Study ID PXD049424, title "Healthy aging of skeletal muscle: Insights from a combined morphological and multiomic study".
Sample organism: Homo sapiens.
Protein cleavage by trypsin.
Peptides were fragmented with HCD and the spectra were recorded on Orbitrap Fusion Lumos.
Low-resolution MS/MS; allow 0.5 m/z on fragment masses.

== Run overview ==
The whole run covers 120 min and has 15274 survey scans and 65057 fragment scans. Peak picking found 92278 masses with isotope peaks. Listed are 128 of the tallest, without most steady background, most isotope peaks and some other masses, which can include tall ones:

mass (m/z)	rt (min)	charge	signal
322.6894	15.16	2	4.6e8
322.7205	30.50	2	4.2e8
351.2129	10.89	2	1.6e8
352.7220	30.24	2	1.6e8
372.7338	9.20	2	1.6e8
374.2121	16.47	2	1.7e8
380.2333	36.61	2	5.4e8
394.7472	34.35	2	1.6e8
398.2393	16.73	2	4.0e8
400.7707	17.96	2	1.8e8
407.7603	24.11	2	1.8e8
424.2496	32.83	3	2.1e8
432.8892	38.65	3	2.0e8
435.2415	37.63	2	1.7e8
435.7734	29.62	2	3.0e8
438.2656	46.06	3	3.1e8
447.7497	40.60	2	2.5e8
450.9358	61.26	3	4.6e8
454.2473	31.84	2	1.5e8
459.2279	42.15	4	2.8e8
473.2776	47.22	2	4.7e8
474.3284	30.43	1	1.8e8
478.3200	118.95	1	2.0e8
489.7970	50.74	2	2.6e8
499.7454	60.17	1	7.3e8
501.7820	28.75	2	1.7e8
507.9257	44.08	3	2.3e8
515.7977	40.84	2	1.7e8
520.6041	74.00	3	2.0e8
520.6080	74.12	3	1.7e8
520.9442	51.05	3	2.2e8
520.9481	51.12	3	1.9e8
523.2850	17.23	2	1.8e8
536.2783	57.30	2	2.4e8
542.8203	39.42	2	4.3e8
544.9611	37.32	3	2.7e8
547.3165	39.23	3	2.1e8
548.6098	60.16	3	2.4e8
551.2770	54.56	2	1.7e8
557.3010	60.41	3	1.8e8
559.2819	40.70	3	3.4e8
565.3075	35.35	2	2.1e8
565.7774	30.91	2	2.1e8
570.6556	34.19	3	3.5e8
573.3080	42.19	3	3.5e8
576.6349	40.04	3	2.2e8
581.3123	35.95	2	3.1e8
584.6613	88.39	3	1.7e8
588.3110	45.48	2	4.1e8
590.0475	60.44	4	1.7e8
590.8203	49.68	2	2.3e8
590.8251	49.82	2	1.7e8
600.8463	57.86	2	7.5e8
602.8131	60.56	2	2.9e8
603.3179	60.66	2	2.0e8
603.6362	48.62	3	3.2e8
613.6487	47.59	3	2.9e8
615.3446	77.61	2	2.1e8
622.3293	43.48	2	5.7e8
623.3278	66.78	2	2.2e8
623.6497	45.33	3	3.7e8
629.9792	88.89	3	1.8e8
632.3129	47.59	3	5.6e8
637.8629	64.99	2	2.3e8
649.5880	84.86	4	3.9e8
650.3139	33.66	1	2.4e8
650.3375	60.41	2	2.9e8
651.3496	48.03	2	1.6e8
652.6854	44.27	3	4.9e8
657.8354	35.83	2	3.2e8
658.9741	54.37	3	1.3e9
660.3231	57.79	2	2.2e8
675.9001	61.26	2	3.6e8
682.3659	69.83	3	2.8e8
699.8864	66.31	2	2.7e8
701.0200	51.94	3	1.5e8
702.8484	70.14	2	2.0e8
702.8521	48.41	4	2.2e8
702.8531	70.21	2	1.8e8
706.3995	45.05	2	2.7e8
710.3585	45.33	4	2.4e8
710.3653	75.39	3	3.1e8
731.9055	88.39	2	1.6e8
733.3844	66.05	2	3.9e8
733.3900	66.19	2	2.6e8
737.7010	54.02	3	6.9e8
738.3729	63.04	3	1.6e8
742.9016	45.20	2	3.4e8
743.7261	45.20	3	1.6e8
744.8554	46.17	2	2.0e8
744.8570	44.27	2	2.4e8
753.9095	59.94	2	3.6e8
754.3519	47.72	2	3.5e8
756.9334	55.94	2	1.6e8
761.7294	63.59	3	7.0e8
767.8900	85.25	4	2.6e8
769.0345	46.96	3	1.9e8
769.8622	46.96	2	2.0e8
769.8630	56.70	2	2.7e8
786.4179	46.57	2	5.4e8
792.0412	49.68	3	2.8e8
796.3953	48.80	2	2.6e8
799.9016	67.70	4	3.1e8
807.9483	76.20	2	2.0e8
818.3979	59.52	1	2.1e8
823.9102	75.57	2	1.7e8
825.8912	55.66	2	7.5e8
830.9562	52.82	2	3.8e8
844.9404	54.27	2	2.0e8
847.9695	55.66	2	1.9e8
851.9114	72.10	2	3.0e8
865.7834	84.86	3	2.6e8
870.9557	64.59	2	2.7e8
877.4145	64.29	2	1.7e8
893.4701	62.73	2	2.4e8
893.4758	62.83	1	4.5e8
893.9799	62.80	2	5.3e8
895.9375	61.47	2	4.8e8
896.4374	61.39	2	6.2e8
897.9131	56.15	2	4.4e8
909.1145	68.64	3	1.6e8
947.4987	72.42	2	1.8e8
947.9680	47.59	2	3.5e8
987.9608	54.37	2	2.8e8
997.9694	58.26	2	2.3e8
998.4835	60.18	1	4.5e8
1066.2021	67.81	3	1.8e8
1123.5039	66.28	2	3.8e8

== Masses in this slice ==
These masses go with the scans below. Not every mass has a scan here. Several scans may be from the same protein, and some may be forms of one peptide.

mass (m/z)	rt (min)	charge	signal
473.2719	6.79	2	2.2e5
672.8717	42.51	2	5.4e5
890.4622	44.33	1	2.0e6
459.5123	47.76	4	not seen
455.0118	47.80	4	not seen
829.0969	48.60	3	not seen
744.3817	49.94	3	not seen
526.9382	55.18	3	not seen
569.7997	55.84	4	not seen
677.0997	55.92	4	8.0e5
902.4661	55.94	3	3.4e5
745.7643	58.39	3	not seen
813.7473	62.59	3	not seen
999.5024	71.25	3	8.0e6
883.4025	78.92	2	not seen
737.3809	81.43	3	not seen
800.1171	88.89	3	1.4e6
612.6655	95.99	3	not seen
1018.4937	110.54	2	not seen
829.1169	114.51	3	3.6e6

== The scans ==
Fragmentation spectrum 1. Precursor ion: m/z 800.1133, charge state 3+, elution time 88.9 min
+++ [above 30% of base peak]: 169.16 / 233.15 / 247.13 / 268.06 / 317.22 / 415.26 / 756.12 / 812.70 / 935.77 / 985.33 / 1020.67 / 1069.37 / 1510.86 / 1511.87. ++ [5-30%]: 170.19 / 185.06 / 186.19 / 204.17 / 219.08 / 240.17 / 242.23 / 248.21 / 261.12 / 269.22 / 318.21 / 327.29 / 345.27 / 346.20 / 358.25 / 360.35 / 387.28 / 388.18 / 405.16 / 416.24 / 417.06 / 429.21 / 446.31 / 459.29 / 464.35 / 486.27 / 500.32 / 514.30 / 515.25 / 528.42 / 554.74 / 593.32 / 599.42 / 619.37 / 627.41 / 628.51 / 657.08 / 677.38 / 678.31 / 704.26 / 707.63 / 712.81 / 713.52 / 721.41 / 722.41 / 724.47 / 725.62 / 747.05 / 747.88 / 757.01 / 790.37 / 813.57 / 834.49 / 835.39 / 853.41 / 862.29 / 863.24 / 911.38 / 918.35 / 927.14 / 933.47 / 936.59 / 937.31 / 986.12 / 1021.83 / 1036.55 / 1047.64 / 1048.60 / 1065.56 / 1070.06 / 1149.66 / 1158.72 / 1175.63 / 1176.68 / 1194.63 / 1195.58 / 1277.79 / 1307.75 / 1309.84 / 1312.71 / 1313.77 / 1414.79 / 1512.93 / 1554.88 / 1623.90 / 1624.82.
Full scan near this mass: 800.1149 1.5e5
Match: LFPAVFVLPTHQNVIQFELGK as its M+1 isotope
Conf.: 55%
Alternative assignments: LFPAVFVLPTHQ(deam)NVIQFELGK (confidence 15%); LFPAVFVLPTHQN(deam)VIQFELGK (confidence 10%)
From: Ryanodine receptor 1 (RYR1, P21817)
Ions assigned, taking the likeliest candidate: 756.12 [y13++], 935.77 [y16++], 812.70 [y14++], 233.15 [a2], 985.33 [y17++], 1510.86 [y13], 1511.87 [y13 M+1], 1069.37 [y19++], 1020.67 [y18++], 317.22 [y3], 862.29 [y15++], 261.12 [b2], 204.17 [y2], 657.08 [y11++], 1047.64 [y9], 446.31 [y4], 834.49 [y7], 593.32 [y5], 1175.63 [y10], 747.05 [y13-H2O++], 1176.68 [y10 M+1], 528.42 [b5], 1624.82 [y14 M+1], 835.39 [y7 M+1], 721.41 [y6], 429.21 [b4], 1048.60 [y9 M+1], 1623.90 [y14], 933.47 [y8], 1312.71 [y11], 500.32 [a5], 358.25 [b3]

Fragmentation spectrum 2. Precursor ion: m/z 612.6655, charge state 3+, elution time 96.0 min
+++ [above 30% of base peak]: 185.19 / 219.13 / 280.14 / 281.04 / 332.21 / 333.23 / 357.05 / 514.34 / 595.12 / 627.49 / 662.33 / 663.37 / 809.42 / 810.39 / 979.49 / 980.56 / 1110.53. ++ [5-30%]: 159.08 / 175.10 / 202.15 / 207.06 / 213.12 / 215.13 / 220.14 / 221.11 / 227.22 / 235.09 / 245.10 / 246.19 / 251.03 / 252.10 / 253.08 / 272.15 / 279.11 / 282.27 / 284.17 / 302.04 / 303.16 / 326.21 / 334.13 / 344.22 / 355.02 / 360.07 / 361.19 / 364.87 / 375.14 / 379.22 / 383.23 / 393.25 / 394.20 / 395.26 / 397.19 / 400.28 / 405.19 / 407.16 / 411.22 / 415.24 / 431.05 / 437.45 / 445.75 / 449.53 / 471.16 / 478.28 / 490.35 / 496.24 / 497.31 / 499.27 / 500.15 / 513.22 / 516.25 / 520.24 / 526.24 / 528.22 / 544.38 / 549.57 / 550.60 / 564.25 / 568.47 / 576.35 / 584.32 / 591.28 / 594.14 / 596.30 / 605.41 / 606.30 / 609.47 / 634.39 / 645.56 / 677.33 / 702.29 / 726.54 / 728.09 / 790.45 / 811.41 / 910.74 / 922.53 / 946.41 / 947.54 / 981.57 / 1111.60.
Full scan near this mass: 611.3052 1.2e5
Match: LVSTLLVMGIFGDEDVK
Conf.: 99%
From: Ryanodine receptor 1 (RYR1, P21817)
Ions assigned: 662.33 [y6], 809.42 [y7], 185.19 [a2], 810.39 [y7 M+1], 979.49 [y9], 514.34 [b5 or b10++], 663.37 [y6 M+1], 627.49 [b6], 1110.53 [y10], 490.35 [y4 or y9++], 1111.60 [y10 M+1], 213.12 [b2], 246.19 [y2], 726.54 [b7], 383.23 [b4-H2O], 361.19 [y3], 922.53 [y8], 344.22 [y3-NH3], 605.41 [y5 or y11++], 609.47 [b6-H2O]

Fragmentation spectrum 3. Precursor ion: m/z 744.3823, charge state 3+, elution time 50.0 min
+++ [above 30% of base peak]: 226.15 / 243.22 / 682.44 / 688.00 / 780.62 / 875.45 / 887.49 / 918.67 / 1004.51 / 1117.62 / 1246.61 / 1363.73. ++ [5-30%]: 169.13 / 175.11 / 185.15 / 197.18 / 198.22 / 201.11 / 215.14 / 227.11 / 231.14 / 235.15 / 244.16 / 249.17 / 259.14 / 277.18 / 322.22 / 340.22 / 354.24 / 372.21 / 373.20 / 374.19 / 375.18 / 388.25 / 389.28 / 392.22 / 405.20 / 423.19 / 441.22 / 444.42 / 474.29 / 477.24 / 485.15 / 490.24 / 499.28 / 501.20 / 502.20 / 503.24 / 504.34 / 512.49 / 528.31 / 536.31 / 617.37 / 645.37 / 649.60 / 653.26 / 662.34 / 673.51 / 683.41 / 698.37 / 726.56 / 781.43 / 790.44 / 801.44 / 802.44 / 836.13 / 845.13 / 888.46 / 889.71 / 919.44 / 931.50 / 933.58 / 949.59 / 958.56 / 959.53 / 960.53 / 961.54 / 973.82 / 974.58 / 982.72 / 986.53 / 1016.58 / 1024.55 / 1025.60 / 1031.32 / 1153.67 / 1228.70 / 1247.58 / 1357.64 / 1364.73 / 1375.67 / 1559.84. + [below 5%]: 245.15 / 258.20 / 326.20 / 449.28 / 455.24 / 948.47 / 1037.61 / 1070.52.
Match: GLPQFEPVPLEHPHYEVSR
Conf.: 99%
From: Ryanodine receptor 1 (RYR1, P21817)
Ions assigned: 682.44 [y11++], 780.62 [y13++], 887.49 [y7], 918.67 [y15++], 688.00 [y17+++], 1363.73 [y11], 836.13 [y14-H2O++], 1364.73 [y11 M+1], 888.46 [y7 M+1], 845.13 [y14++], 1024.55 [y8], 444.42 [y7++], 1031.32 [y17++], 175.11 [y1], 1153.67 [y9], 982.72 [y16++], 653.26 [y5], 1025.60 [y8 M+1], 474.29 [b9-H2O++], 1559.84 [y13], 790.44 [y6], 490.24 [y4], 948.47 [b9-NH3]

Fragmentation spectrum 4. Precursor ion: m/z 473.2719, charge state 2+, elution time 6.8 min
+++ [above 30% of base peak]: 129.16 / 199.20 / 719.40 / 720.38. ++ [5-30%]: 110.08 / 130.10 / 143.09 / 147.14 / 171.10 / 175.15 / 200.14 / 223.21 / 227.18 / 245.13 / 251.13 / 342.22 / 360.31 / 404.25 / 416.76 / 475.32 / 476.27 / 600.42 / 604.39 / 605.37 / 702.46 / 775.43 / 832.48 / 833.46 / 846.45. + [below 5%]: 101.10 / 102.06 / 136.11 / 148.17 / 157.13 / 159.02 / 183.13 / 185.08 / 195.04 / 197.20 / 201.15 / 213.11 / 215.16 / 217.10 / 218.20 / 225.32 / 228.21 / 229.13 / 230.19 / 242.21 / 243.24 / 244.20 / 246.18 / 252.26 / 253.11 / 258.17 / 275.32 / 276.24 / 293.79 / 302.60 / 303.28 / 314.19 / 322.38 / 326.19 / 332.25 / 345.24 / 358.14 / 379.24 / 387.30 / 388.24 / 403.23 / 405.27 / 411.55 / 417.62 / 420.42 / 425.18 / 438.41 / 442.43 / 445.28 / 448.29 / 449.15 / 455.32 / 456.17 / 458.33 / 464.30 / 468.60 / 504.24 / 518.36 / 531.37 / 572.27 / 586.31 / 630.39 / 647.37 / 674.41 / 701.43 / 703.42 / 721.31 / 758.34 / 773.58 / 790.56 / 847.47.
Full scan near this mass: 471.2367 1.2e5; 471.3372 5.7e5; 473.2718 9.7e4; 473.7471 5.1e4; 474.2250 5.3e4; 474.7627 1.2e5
Match: LLDEATKR
Conf.: 99%
From: Ryanodine receptor 1 (RYR1, P21817)
Ions assigned: 719.40 [y6], 199.20 [a2], 720.38 [y6 M+1], 604.39 [y5], 416.76 [y7++], 227.18 [b2], 832.48 [y7], 475.32 [y4], 175.15 [y1], 360.31 [y6++], 833.46 [y7 M+1], 404.25 [y3], 605.37 [y5 M+1], 342.22 [b3], 476.27 [y4 M+1], 701.43 [y6-H2O], 303.28 [y2], 405.27 [y3 M+1], 458.33 [y4-NH3], 586.31 [y5-H2O], 314.19 [a3], 157.13 [y1-H2O], 387.30 [y3-NH3]

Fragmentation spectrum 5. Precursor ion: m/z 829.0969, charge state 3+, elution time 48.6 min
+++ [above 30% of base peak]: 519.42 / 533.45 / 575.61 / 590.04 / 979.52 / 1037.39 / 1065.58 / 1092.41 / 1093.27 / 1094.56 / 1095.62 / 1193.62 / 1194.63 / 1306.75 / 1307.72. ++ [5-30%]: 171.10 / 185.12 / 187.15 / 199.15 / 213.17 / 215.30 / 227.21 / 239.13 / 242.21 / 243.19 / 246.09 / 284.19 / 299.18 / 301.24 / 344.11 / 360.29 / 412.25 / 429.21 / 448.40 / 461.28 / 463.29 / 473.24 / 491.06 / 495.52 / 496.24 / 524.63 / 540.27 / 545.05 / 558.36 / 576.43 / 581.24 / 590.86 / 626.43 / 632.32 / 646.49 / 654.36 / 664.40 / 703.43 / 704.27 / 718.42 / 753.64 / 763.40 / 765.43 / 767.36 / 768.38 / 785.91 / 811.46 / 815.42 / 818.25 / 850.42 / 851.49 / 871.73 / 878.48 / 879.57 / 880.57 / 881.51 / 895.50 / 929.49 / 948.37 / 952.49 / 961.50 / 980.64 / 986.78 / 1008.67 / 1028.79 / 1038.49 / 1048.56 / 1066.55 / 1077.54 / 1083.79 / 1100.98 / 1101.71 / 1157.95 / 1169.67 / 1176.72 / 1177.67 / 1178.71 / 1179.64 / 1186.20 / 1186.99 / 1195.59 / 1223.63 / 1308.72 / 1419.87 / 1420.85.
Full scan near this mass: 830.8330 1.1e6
Match: LGIQTDDKGHIIVDEFQNTNVK as its M+1 isotope
Conf.: 90%
From: Glutathione reductase, mitochondrial (GSR, P00390)
Ions assigned: 1094.56 [y9], 1193.62 [y10], 1306.75 [y11], 533.45 [b10++], 1194.63 [y10 M+1], 1095.62 [y9 M+1], 1037.39 [y18++], 1307.72 [y11 M+1], 590.04 [b11++], 979.52 [y8], 1065.58 [b10], 850.42 [y7], 171.10 [b2], 980.64 [y8 M+1], 284.19 [b3], 703.43 [y6], 1419.87 [y12], 986.78 [y17++], 646.49 [b12++], 753.64 [b14++], 1066.55 [b10 M+1], 412.25 [b4], 360.29 [y3], 461.28 [y4], 871.73 [y15++], 851.49 [y7 M+1], 1077.54 [y9-NH3], 1186.20 [y21++], 1048.56 [b10-NH3], 818.25 [b15++], 961.50 [y8-H2O], 1420.85 [y12 M+1], 1157.95 [y20++], 246.09 [y2], 558.36 [y5-NH3], 1169.67 [b21++]

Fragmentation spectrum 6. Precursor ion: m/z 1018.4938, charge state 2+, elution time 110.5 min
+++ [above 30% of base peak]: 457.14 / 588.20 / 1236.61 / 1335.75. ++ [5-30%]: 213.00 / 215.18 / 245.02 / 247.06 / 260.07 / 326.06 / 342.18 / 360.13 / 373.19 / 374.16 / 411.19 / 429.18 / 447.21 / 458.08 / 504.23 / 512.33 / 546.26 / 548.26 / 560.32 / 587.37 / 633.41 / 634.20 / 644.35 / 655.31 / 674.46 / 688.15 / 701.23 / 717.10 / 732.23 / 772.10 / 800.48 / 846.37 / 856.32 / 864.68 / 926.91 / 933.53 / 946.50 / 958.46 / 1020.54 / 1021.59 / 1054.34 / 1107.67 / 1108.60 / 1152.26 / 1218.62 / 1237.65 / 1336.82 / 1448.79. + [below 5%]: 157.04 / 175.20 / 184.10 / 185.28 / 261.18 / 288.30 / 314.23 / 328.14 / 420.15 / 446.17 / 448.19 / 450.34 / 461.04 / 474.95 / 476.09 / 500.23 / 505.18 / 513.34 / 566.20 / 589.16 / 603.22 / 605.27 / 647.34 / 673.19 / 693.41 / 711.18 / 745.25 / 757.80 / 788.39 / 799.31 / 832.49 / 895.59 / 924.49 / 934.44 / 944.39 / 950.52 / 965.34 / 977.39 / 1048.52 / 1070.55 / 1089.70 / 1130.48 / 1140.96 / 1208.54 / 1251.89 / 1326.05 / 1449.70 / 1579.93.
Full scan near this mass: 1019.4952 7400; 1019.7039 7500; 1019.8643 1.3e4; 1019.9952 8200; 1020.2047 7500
Match: (pyro)-QMVDMLVESSSNVEMILK
Conf.: 99%
From: Ryanodine receptor 1 (RYR1, P21817)
Ions assigned: 457.14 [b4], 1236.61 [y11], 588.20 [b5], 1335.75 [y12], 701.23 [b6], 1237.65 [y11 M+1], 1107.67 [y10], 1336.82 [y12 M+1], 1448.79 [y13], 215.18 [a2], 846.37 [y7], 800.48 [b7], 560.32 [a5], 342.18 [b3], 260.07 [y2], 458.08 [b4 M+1], 1020.54 [y9], 1108.60 [y10 M+1], 1218.62 [y11-H2O], 373.19 [y3], 429.18 [a4], 933.53 [y8], 504.23 [y4], 633.41 [y5], 1021.59 [y9 M+1], 1579.93 [y14], 314.23 [a3], 934.44 [y8 M+1], 1449.70 [y13 M+1], 1089.70 [y10-H2O], 589.16 [b5 M+1]

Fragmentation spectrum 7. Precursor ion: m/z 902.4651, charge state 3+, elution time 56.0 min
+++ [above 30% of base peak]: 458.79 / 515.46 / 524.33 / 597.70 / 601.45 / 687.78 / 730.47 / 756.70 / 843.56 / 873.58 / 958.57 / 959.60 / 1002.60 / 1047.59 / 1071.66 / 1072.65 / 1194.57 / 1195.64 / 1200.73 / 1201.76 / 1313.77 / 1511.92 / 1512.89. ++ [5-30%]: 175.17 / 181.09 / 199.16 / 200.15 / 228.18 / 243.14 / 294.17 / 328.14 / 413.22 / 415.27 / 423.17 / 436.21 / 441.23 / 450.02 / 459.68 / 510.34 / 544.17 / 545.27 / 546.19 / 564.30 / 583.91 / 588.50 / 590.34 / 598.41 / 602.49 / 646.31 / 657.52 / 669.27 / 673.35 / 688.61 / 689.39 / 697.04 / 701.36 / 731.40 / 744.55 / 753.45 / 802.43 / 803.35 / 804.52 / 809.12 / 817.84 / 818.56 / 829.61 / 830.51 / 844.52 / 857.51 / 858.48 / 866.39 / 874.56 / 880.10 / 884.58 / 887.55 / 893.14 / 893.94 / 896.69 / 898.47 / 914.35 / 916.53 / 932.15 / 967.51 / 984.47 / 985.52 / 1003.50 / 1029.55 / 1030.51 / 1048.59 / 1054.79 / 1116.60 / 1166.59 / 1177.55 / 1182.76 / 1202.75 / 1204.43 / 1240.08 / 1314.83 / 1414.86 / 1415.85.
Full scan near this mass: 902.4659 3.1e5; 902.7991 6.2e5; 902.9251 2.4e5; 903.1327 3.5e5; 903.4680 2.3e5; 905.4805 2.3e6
Match: NLAHQHQSMFPTLEIDIEGQLKR
Conf.: 99%
From: Adenylosuccinate synthetase isozyme 1 (ADSS1, Q8N142)
Ions assigned: 1194.57 [b10], 958.57 [y8], 1071.66 [y9], 1200.73 [y10], 1511.92 [y13], 1195.64 [b10 M+1], 843.56 [y7], 601.45 [y5], 458.79 [b8++], 597.70 [y15+++ or b10++], 730.47 [y6], 1512.89 [y13 M+1], 756.70 [y13++], 1201.76 [y10 M+1], 524.33 [b9++], 1313.77 [y11], 1072.65 [y9 M+1], 959.60 [y8 M+1], 1047.59 [b9], 1414.86 [y12], 175.17 [y1], 817.84 [b14++], 896.69 [precursor-H2O+++], 697.04 [b12++], 844.52 [y7 M+1], 932.15 [b16++], 200.15 [a2], 436.21 [b4], 731.40 [y6 M+1], 646.31 [b11++], 1204.43 [y20++], 701.36 [b6], 1415.85 [y12 M+1], 1029.55 [b9-H2O], 1177.55 [b10-NH3], 228.18 [b2], 916.53 [b8], 1314.83 [y11 M+1], 1166.59 [a10], 753.45 [b13++], 415.27 [b7++], 602.49 [y5 M+1], 564.30 [b5], 1048.59 [b9 M+1], 809.12 [b14-H2O++], 657.52 [y11++], 898.47 [b8-H2O], 744.55 [b13-H2O++]

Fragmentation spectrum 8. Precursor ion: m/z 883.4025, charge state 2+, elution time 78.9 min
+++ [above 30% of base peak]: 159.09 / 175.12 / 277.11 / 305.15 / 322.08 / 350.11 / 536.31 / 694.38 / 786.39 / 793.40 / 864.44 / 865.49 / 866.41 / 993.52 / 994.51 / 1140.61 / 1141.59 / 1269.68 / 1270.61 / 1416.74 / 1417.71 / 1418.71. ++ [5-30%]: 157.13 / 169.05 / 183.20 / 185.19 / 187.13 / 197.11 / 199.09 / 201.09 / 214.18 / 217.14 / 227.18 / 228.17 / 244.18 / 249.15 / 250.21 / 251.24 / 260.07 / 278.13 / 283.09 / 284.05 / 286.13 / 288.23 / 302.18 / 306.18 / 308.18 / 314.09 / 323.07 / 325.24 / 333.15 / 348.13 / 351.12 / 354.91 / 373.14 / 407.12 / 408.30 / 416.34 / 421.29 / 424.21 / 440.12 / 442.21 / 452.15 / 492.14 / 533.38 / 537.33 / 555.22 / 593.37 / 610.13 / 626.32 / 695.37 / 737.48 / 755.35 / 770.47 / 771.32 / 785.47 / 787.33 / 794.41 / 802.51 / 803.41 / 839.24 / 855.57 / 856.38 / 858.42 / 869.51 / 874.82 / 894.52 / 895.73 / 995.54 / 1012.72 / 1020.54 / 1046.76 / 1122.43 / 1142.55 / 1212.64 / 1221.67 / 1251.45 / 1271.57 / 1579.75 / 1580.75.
Match: WYFEFEAVTTGEMR
Conf.: 99%
From: Ryanodine receptor 1 (RYR1, P21817)
Ions assigned: 322.08 [a2], 1416.74 [y12], 864.44 [y8], 1140.61 [y10], 993.52 [y9], 1269.68 [y11], 694.38 [y6], 350.11 [b2], 1270.61 [y11 M+1], 994.51 [y9 M+1], 1141.59 [y10 M+1], 793.40 [y7], 175.12 [y1], 306.18 [y2], 695.37 [y6 M+1], 755.35 [b5-H2O], 794.41 [y7 M+1], 1579.75 [y13], 593.37 [y5], 157.13 [y1-H2O], 288.23 [y2-H2O], 1580.75 [y13 M+1], 626.32 [b4], 492.14 [y4]

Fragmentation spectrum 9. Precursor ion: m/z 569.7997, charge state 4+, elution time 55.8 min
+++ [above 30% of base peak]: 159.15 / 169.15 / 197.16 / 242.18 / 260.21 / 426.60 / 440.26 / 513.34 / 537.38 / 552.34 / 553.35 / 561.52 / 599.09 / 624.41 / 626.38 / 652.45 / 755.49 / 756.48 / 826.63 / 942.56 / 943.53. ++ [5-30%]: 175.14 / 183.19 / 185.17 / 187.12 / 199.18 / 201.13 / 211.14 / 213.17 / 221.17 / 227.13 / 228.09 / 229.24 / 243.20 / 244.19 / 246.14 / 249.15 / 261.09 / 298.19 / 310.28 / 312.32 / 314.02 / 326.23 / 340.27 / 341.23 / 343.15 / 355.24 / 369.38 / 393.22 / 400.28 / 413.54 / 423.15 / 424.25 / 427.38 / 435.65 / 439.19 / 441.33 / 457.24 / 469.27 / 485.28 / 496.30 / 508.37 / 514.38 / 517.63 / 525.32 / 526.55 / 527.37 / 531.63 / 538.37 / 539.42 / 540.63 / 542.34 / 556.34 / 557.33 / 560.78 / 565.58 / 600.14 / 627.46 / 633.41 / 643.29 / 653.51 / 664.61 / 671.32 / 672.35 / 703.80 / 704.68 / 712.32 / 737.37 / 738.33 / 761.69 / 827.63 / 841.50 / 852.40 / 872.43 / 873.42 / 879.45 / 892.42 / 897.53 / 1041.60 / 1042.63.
Match: EGTKDSHDPLPSWAELLRPK
Conf.: 99%
From: Pre-B-cell leukemia transcription factor-interacting protein 1 (PBXIP1, Q96AQ6)
Ions assigned: 755.49 [y6], 513.34 [y4], 159.15 [imm(W)], 599.09 [y10++], 626.38 [y5], 826.63 [y7], 260.21 [a3], 756.48 [y6 M+1], 435.65 [b8++], 244.19 [y2], 400.28 [y3], 627.46 [y5 M+1], 187.12 [b2], 827.63 [y7 M+1], 873.42 [y15++ or b16-H2O++], 852.40 [b8-H2O], 761.69 [y13++ or b14++], 496.30 [y4-NH3], 738.33 [b7-NH3], 514.38 [y4 M+1], 227.13 [y2-NH3], 737.37 [b7-H2O]

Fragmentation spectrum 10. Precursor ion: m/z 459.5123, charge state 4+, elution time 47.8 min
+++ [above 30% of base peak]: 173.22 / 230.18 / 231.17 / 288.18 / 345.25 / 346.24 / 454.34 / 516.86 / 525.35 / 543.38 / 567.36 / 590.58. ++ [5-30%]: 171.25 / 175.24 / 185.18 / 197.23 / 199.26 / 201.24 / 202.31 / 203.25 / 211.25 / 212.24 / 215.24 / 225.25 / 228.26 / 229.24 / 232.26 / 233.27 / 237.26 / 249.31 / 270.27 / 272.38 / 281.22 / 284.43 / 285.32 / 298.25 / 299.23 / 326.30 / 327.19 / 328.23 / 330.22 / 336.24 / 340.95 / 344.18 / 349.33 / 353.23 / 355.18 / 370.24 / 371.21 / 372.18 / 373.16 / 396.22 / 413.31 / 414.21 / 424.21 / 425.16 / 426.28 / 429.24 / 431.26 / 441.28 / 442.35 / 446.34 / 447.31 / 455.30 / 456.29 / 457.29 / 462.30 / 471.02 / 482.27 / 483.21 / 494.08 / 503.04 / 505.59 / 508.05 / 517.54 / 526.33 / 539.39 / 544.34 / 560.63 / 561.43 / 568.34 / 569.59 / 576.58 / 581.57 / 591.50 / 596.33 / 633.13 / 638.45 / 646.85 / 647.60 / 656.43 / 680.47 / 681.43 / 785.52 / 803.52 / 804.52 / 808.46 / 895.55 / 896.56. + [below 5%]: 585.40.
Match: ARPELLQSHFIPTIGR
Conf.: 99%
From: Ryanodine receptor 1 (RYR1, P21817)
Ions assigned: 345.25 [y3], 567.36 [b5], 590.58 [b10++], 454.34 [b4], 543.38 [y5], 525.35 [y5-H2O], 173.22 [y3++], 516.86 [b9++], 446.34 [y4], 568.34 [b5 M+1], 272.38 [y5++], 646.85 [b11++], 895.55 [b8], 680.47 [b6], 544.34 [y5 M+1], 228.26 [b2], 785.52 [y7-H2O], 539.39 [a5], 175.24 [y1], 803.52 [y7], 471.02 [y8++], 808.46 [b7], 656.43 [y6], 896.56 [b8 M+1], 447.31 [y4 M+1], 681.43 [b6 M+1]

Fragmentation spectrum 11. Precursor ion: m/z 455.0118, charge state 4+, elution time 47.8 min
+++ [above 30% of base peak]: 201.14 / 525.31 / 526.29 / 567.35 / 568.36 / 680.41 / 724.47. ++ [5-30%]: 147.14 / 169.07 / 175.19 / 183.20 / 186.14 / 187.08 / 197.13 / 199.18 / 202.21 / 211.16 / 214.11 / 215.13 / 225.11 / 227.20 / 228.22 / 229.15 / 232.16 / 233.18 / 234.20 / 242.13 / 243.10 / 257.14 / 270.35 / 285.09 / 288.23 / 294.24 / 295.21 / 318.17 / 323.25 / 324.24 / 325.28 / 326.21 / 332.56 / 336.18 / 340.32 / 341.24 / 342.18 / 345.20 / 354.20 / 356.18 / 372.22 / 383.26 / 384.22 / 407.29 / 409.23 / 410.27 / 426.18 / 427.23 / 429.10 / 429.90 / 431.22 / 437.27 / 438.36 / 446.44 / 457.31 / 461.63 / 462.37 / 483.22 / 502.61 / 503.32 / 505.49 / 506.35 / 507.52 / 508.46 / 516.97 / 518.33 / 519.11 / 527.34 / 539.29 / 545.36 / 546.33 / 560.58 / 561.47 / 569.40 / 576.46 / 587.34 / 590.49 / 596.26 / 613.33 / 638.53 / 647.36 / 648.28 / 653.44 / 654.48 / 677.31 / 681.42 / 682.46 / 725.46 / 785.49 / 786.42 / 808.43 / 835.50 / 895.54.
Against scan 10, the neutral mass is about 18.00 Da lighter. Shared peaks include that scan's b5, b6, b7, b8, b9++, b10++, y1 and y3. Shifted by that mass: that scan's y5 to 525.31, y7 to 785.49.
Match: ARPELLQSHFIPT(-h2o)IGR
Conf.: 85%
From: Ryanodine receptor 1 (RYR1, P21817)
Ions assigned: 525.31 [y5], 567.35 [b5], 568.36 [b5 M+1], 680.41 [b6], 526.29 [y5 M+1], 785.49 [y7], 437.27 [b4-NH3], 211.16 [b2-NH3], 681.42 [b6 M+1], 232.16 [y2], 516.97 [b9++], 786.42 [y7 M+1], 590.49 [b10++], 228.22 [b2], 214.11 [y2-H2O], 175.19 [y1], 345.20 [y3], 505.49 [y9++], 808.43 [b7], 895.54 [b8]

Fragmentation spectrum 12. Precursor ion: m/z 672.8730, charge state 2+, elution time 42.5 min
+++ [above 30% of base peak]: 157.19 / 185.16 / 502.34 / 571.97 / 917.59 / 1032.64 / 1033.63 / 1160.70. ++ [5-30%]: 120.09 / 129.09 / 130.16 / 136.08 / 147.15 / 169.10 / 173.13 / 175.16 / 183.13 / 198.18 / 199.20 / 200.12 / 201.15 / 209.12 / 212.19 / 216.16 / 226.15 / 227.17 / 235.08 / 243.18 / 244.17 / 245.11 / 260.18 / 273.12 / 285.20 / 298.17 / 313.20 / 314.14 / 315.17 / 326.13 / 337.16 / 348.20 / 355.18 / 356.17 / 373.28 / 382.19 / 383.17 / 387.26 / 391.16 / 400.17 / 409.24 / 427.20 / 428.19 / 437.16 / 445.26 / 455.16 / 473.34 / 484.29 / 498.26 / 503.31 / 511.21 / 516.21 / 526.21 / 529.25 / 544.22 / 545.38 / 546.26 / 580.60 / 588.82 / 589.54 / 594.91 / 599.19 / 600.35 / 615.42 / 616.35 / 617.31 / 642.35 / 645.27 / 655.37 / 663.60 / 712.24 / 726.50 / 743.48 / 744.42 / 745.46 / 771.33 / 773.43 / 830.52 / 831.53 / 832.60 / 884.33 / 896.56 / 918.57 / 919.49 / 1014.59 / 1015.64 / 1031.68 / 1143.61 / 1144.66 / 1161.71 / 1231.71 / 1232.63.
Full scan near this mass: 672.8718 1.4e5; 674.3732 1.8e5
Match: LAQDSSQIELLK
Conf.: 99%
From: Ryanodine receptor 1 (RYR1, P21817)
Ions assigned: 1032.64 [y9], 571.97 [y10-H2O++], 917.59 [y8], 157.19 [a2], 1033.63 [y9 M+1], 185.16 [b2], 502.34 [y4], 1160.70 [y10], 147.15 [y1], 1143.61 [y10-NH3], 830.52 [y7], 615.42 [y5], 373.28 [y3], 129.09 [y1-H2O], 918.57 [y8 M+1], 260.18 [y2], 1231.71 [y11], 1144.66 [y10-NH3 M+1], 743.48 [y6], 313.20 [b3], 1161.71 [y10 M+1], 831.53 [y7 M+1], 616.35 [y5 M+1], 400.17 [a4], 484.29 [y4-H2O], 726.50 [y6-NH3], 503.31 [y4 M+1], 1232.63 [y11 M+1], 1014.59 [y9-H2O], 243.18 [y2-NH3], 744.42 [y6 M+1], 498.26 [b5-NH3], 285.20 [a3]

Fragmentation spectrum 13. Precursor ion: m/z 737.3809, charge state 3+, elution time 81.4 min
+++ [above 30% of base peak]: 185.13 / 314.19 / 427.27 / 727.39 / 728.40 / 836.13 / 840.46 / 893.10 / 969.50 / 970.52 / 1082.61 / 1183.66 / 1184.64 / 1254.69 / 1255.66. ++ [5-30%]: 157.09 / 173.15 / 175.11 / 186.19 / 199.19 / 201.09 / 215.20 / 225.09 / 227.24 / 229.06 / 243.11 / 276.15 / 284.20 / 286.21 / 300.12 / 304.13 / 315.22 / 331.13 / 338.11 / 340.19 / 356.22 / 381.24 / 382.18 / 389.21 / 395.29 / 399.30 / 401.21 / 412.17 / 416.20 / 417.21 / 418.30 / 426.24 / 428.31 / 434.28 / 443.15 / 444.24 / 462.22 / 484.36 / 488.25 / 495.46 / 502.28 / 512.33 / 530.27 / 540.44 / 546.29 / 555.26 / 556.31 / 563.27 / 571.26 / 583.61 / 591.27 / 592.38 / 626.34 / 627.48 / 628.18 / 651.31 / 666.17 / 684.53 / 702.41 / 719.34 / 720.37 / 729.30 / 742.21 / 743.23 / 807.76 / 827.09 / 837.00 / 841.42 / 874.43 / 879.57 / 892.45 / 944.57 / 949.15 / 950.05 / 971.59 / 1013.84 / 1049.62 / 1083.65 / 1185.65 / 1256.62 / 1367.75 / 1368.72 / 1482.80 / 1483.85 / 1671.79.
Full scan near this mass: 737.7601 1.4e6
Match: IAELLGMDLATLEITAHNER
Conf.: 90%
From: Ryanodine receptor 1 (RYR1, P21817)
Ions assigned: 314.19 [b3], 836.13 [y15++], 1183.66 [y10], 185.13 [b2], 969.50 [y8], 1254.69 [y11], 427.27 [b4], 727.39 [y6], 1184.64 [y10 M+1], 1082.61 [y9], 840.46 [y7], 1255.66 [y11 M+1], 970.52 [y8 M+1], 555.26 [y4], 304.13 [y2], 157.09 [y1-H2O or a2], 399.30 [a4], 1083.65 [y9 M+1], 626.34 [y5], 841.42 [y7 M+1], 684.53 [y12++], 742.21 [y13++ or b14++], 892.45 [y16++], 1482.80 [y13], 949.15 [y17++], 807.76 [y14++], 286.21 [a3 or y2-H2O], 512.33 [a5], 428.31 [b4 M+1], 827.09 [y15-H2O++], 175.11 [y1], 592.38 [y10++], 556.31 [y4 M+1], 1367.75 [y12], 627.48 [y5 M+1], 1013.84 [y18++], 628.18 [y11++], 1368.72 [y12 M+1], 395.29 [y10+++], 540.44 [b5], 1483.85 [b14], 401.21 [y3-NH3]

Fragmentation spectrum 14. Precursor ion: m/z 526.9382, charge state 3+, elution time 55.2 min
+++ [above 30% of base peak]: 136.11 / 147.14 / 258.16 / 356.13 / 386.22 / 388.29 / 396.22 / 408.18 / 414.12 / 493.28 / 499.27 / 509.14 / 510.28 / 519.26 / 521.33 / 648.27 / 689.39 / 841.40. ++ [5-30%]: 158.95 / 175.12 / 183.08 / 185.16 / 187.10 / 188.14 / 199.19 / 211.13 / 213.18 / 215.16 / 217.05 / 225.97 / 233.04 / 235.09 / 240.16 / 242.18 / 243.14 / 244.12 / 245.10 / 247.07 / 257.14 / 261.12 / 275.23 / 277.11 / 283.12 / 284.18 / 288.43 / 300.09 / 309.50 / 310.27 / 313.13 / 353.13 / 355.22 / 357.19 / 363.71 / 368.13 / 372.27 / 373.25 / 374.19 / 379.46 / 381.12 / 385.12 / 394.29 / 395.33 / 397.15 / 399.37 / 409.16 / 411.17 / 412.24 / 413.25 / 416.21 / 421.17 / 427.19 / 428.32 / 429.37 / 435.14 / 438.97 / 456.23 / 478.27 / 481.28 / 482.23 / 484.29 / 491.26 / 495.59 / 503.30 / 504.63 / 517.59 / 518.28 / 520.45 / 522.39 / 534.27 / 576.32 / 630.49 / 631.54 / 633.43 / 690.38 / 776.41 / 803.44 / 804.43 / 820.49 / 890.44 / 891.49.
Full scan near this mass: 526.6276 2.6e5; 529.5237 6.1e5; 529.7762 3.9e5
Match: IPYFPANQEMLQK
Conf.: 99%
From: Adenylosuccinate synthetase isozyme 1 (ADSS1, Q8N142)
Ions assigned: 521.33 [b4], 689.39 [b6], 388.29 [y3], 519.26 [y4], 648.27 [y5], 147.14 [y1], 136.11 [imm(Y)], 522.39 [b4 M+1], 275.23 [y2], 803.44 [b7], 374.19 [b3], 257.14 [y2-H2O], 690.38 [b6 M+1], 520.45 [y4 M+1], 776.41 [y6], 890.44 [y7], 211.13 [b2], 481.28 [y8++], 503.30 [b4-H2O], 804.43 [b7 M+1]

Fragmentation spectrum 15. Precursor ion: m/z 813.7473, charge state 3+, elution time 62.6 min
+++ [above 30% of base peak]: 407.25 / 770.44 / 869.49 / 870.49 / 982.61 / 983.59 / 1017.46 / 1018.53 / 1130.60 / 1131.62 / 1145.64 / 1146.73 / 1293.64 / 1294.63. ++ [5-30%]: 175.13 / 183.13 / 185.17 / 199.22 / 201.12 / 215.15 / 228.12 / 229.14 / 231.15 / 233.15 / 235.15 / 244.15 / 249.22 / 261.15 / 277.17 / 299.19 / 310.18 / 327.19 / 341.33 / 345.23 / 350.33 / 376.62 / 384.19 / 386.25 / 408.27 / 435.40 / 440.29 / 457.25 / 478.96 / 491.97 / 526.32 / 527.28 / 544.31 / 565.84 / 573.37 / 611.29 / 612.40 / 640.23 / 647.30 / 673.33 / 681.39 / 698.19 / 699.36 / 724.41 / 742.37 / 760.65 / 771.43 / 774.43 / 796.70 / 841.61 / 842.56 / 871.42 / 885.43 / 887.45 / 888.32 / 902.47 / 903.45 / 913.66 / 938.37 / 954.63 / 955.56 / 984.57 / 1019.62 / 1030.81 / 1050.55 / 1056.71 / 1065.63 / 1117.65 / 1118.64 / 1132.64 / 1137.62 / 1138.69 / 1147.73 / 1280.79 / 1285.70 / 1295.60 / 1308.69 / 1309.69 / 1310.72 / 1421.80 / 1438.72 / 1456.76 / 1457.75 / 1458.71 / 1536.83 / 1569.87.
Match: RVQEVSAVLYYLDQTEHPYK as its M+1 isotope
Conf.: 90%
From: Ryanodine receptor 1 (RYR1, P21817)
Ions assigned: 869.49 [b8], 982.61 [b9], 1017.46 [y8], 1145.64 [b10], 983.59 [b9 M+1], 770.44 [b7], 1130.60 [y9], 1293.64 [y10], 407.25 [y3], 1018.53 [y8 M+1], 1294.63 [y10 M+1], 1131.62 [y9 M+1], 1456.76 [y11], 954.63 [a9 or y16-H2O++], 435.40 [b8++], 1457.75 [y11 M+1], 771.43 [b7 M+1], 491.97 [b9++], 1308.69 [b11], 885.43 [y7-NH3], 902.47 [y7], 310.18 [y2], 774.43 [y6], 544.31 [y4], 1309.69 [b11 M+1], 526.32 [y4-H2O], 1137.62 [b19-H2O++], 681.39 [b6-H2O], 647.30 [y10++], 699.36 [b6], 573.37 [b10++], 673.33 [y5], 903.45 [y7 M+1], 350.33 [b6++], 1569.87 [y12], 1438.72 [y11-H2O], 228.12 [a2], 1536.83 [b13], 1421.80 [b12], 408.27 [y3 M+1], 384.19 [b3], 565.84 [y9++]

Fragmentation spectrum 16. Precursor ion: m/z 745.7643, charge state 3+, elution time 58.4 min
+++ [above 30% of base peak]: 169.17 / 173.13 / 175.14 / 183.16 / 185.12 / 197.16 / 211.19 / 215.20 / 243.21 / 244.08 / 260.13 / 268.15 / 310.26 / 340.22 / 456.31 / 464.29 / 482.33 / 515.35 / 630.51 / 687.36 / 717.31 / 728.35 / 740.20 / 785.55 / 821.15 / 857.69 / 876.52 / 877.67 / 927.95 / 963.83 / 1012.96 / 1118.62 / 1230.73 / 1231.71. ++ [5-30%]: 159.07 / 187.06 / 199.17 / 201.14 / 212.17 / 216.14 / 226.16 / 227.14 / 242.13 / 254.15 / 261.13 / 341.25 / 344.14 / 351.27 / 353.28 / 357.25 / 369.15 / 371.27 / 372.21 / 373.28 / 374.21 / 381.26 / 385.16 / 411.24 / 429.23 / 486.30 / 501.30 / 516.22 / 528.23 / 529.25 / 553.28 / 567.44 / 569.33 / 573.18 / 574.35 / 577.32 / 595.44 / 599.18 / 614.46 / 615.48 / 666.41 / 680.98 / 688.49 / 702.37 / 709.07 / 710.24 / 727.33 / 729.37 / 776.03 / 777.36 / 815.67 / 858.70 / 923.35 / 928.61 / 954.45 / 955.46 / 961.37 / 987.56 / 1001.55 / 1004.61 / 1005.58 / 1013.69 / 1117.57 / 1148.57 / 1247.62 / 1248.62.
Match: LPVATIAPNKPEQGSYLPVLK
Conf.: 99%
From: Uncharacterized protein C4orf54 (C4orf54, D6RIA3)
Ions assigned: 963.83 [y18++], 1230.73 [y11], 785.55 [y14++], 821.15 [y15++], 456.31 [y4], 211.19 [b2], 927.95 [y17++], 183.16 [a2], 877.67 [y16++], 310.26 [b3], 876.52 [y8], 464.29 [b5-H2O], 260.13 [y2], 482.33 [b5], 1012.96 [y19++], 1004.61 [y9], 569.33 [y5], 381.26 [b4], 595.44 [b6], 353.28 [a4], 987.56 [y9-NH3 or b10-H2O], 709.07 [b14++], 666.41 [b7], 567.44 [y10++ or a6]

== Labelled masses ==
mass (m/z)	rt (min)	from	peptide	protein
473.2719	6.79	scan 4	LLDEATKR	RYR1
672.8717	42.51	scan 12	LAQDSSQIELLK	RYR1
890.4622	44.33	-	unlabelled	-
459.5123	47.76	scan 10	ARPELLQSHFIPTIGR	RYR1
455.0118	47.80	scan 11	ARPELLQSHFIPT(-h2o)IGR	RYR1
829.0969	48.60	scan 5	LGIQTDDKGHIIVDEFQNTNVK as its M+1 isotope	GSR
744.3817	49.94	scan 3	GLPQFEPVPLEHPHYEVSR	RYR1
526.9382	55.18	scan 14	IPYFPANQEMLQK	ADSS1
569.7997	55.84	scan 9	EGTKDSHDPLPSWAELLRPK	PBXIP1
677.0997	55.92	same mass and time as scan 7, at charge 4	NLAHQHQSMFPTLEIDIEGQLKR	ADSS1
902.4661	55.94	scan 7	NLAHQHQSMFPTLEIDIEGQLKR	ADSS1
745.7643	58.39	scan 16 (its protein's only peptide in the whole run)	LPVATIAPNKPEQGSYLPVLK	C4orf54 (rests on one peptide)
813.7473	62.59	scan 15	RVQEVSAVLYYLDQTEHPYK as its M+1 isotope	RYR1
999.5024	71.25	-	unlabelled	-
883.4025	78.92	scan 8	WYFEFEAVTTGEMR	RYR1
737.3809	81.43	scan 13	IAELLGMDLATLEITAHNER	RYR1
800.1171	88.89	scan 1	LFPAVFVLPTHQNVIQFELGK as its M+1 isotope (modification uncertain)	RYR1
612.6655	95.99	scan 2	LVSTLLVMGIFGDEDVK	RYR1
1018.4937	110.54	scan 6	(pyro)-QMVDMLVESSSNVEMILK	RYR1
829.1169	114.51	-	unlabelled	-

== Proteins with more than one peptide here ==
- Scans 1, 2, 3, 4, 6, 8, 10, 11, 12, 13 and 15: 10 peptides of Ryanodine receptor 1 (RYR1, P21817). These scans cover residues 1025-1032, 1087-1100, 1240-1258, 1547-1567, 1844-1860, 3349-3364, 3595-3614, 4002-4013, 4042-4059 and 4738-4757 of its 5038 residues.
- Scans 7 and 14: 2 peptides of Adenylosuccinate synthetase isozyme 1 (ADSS1, Q8N142). These scans cover residues 198-220 and 386-398 of its 457 residues.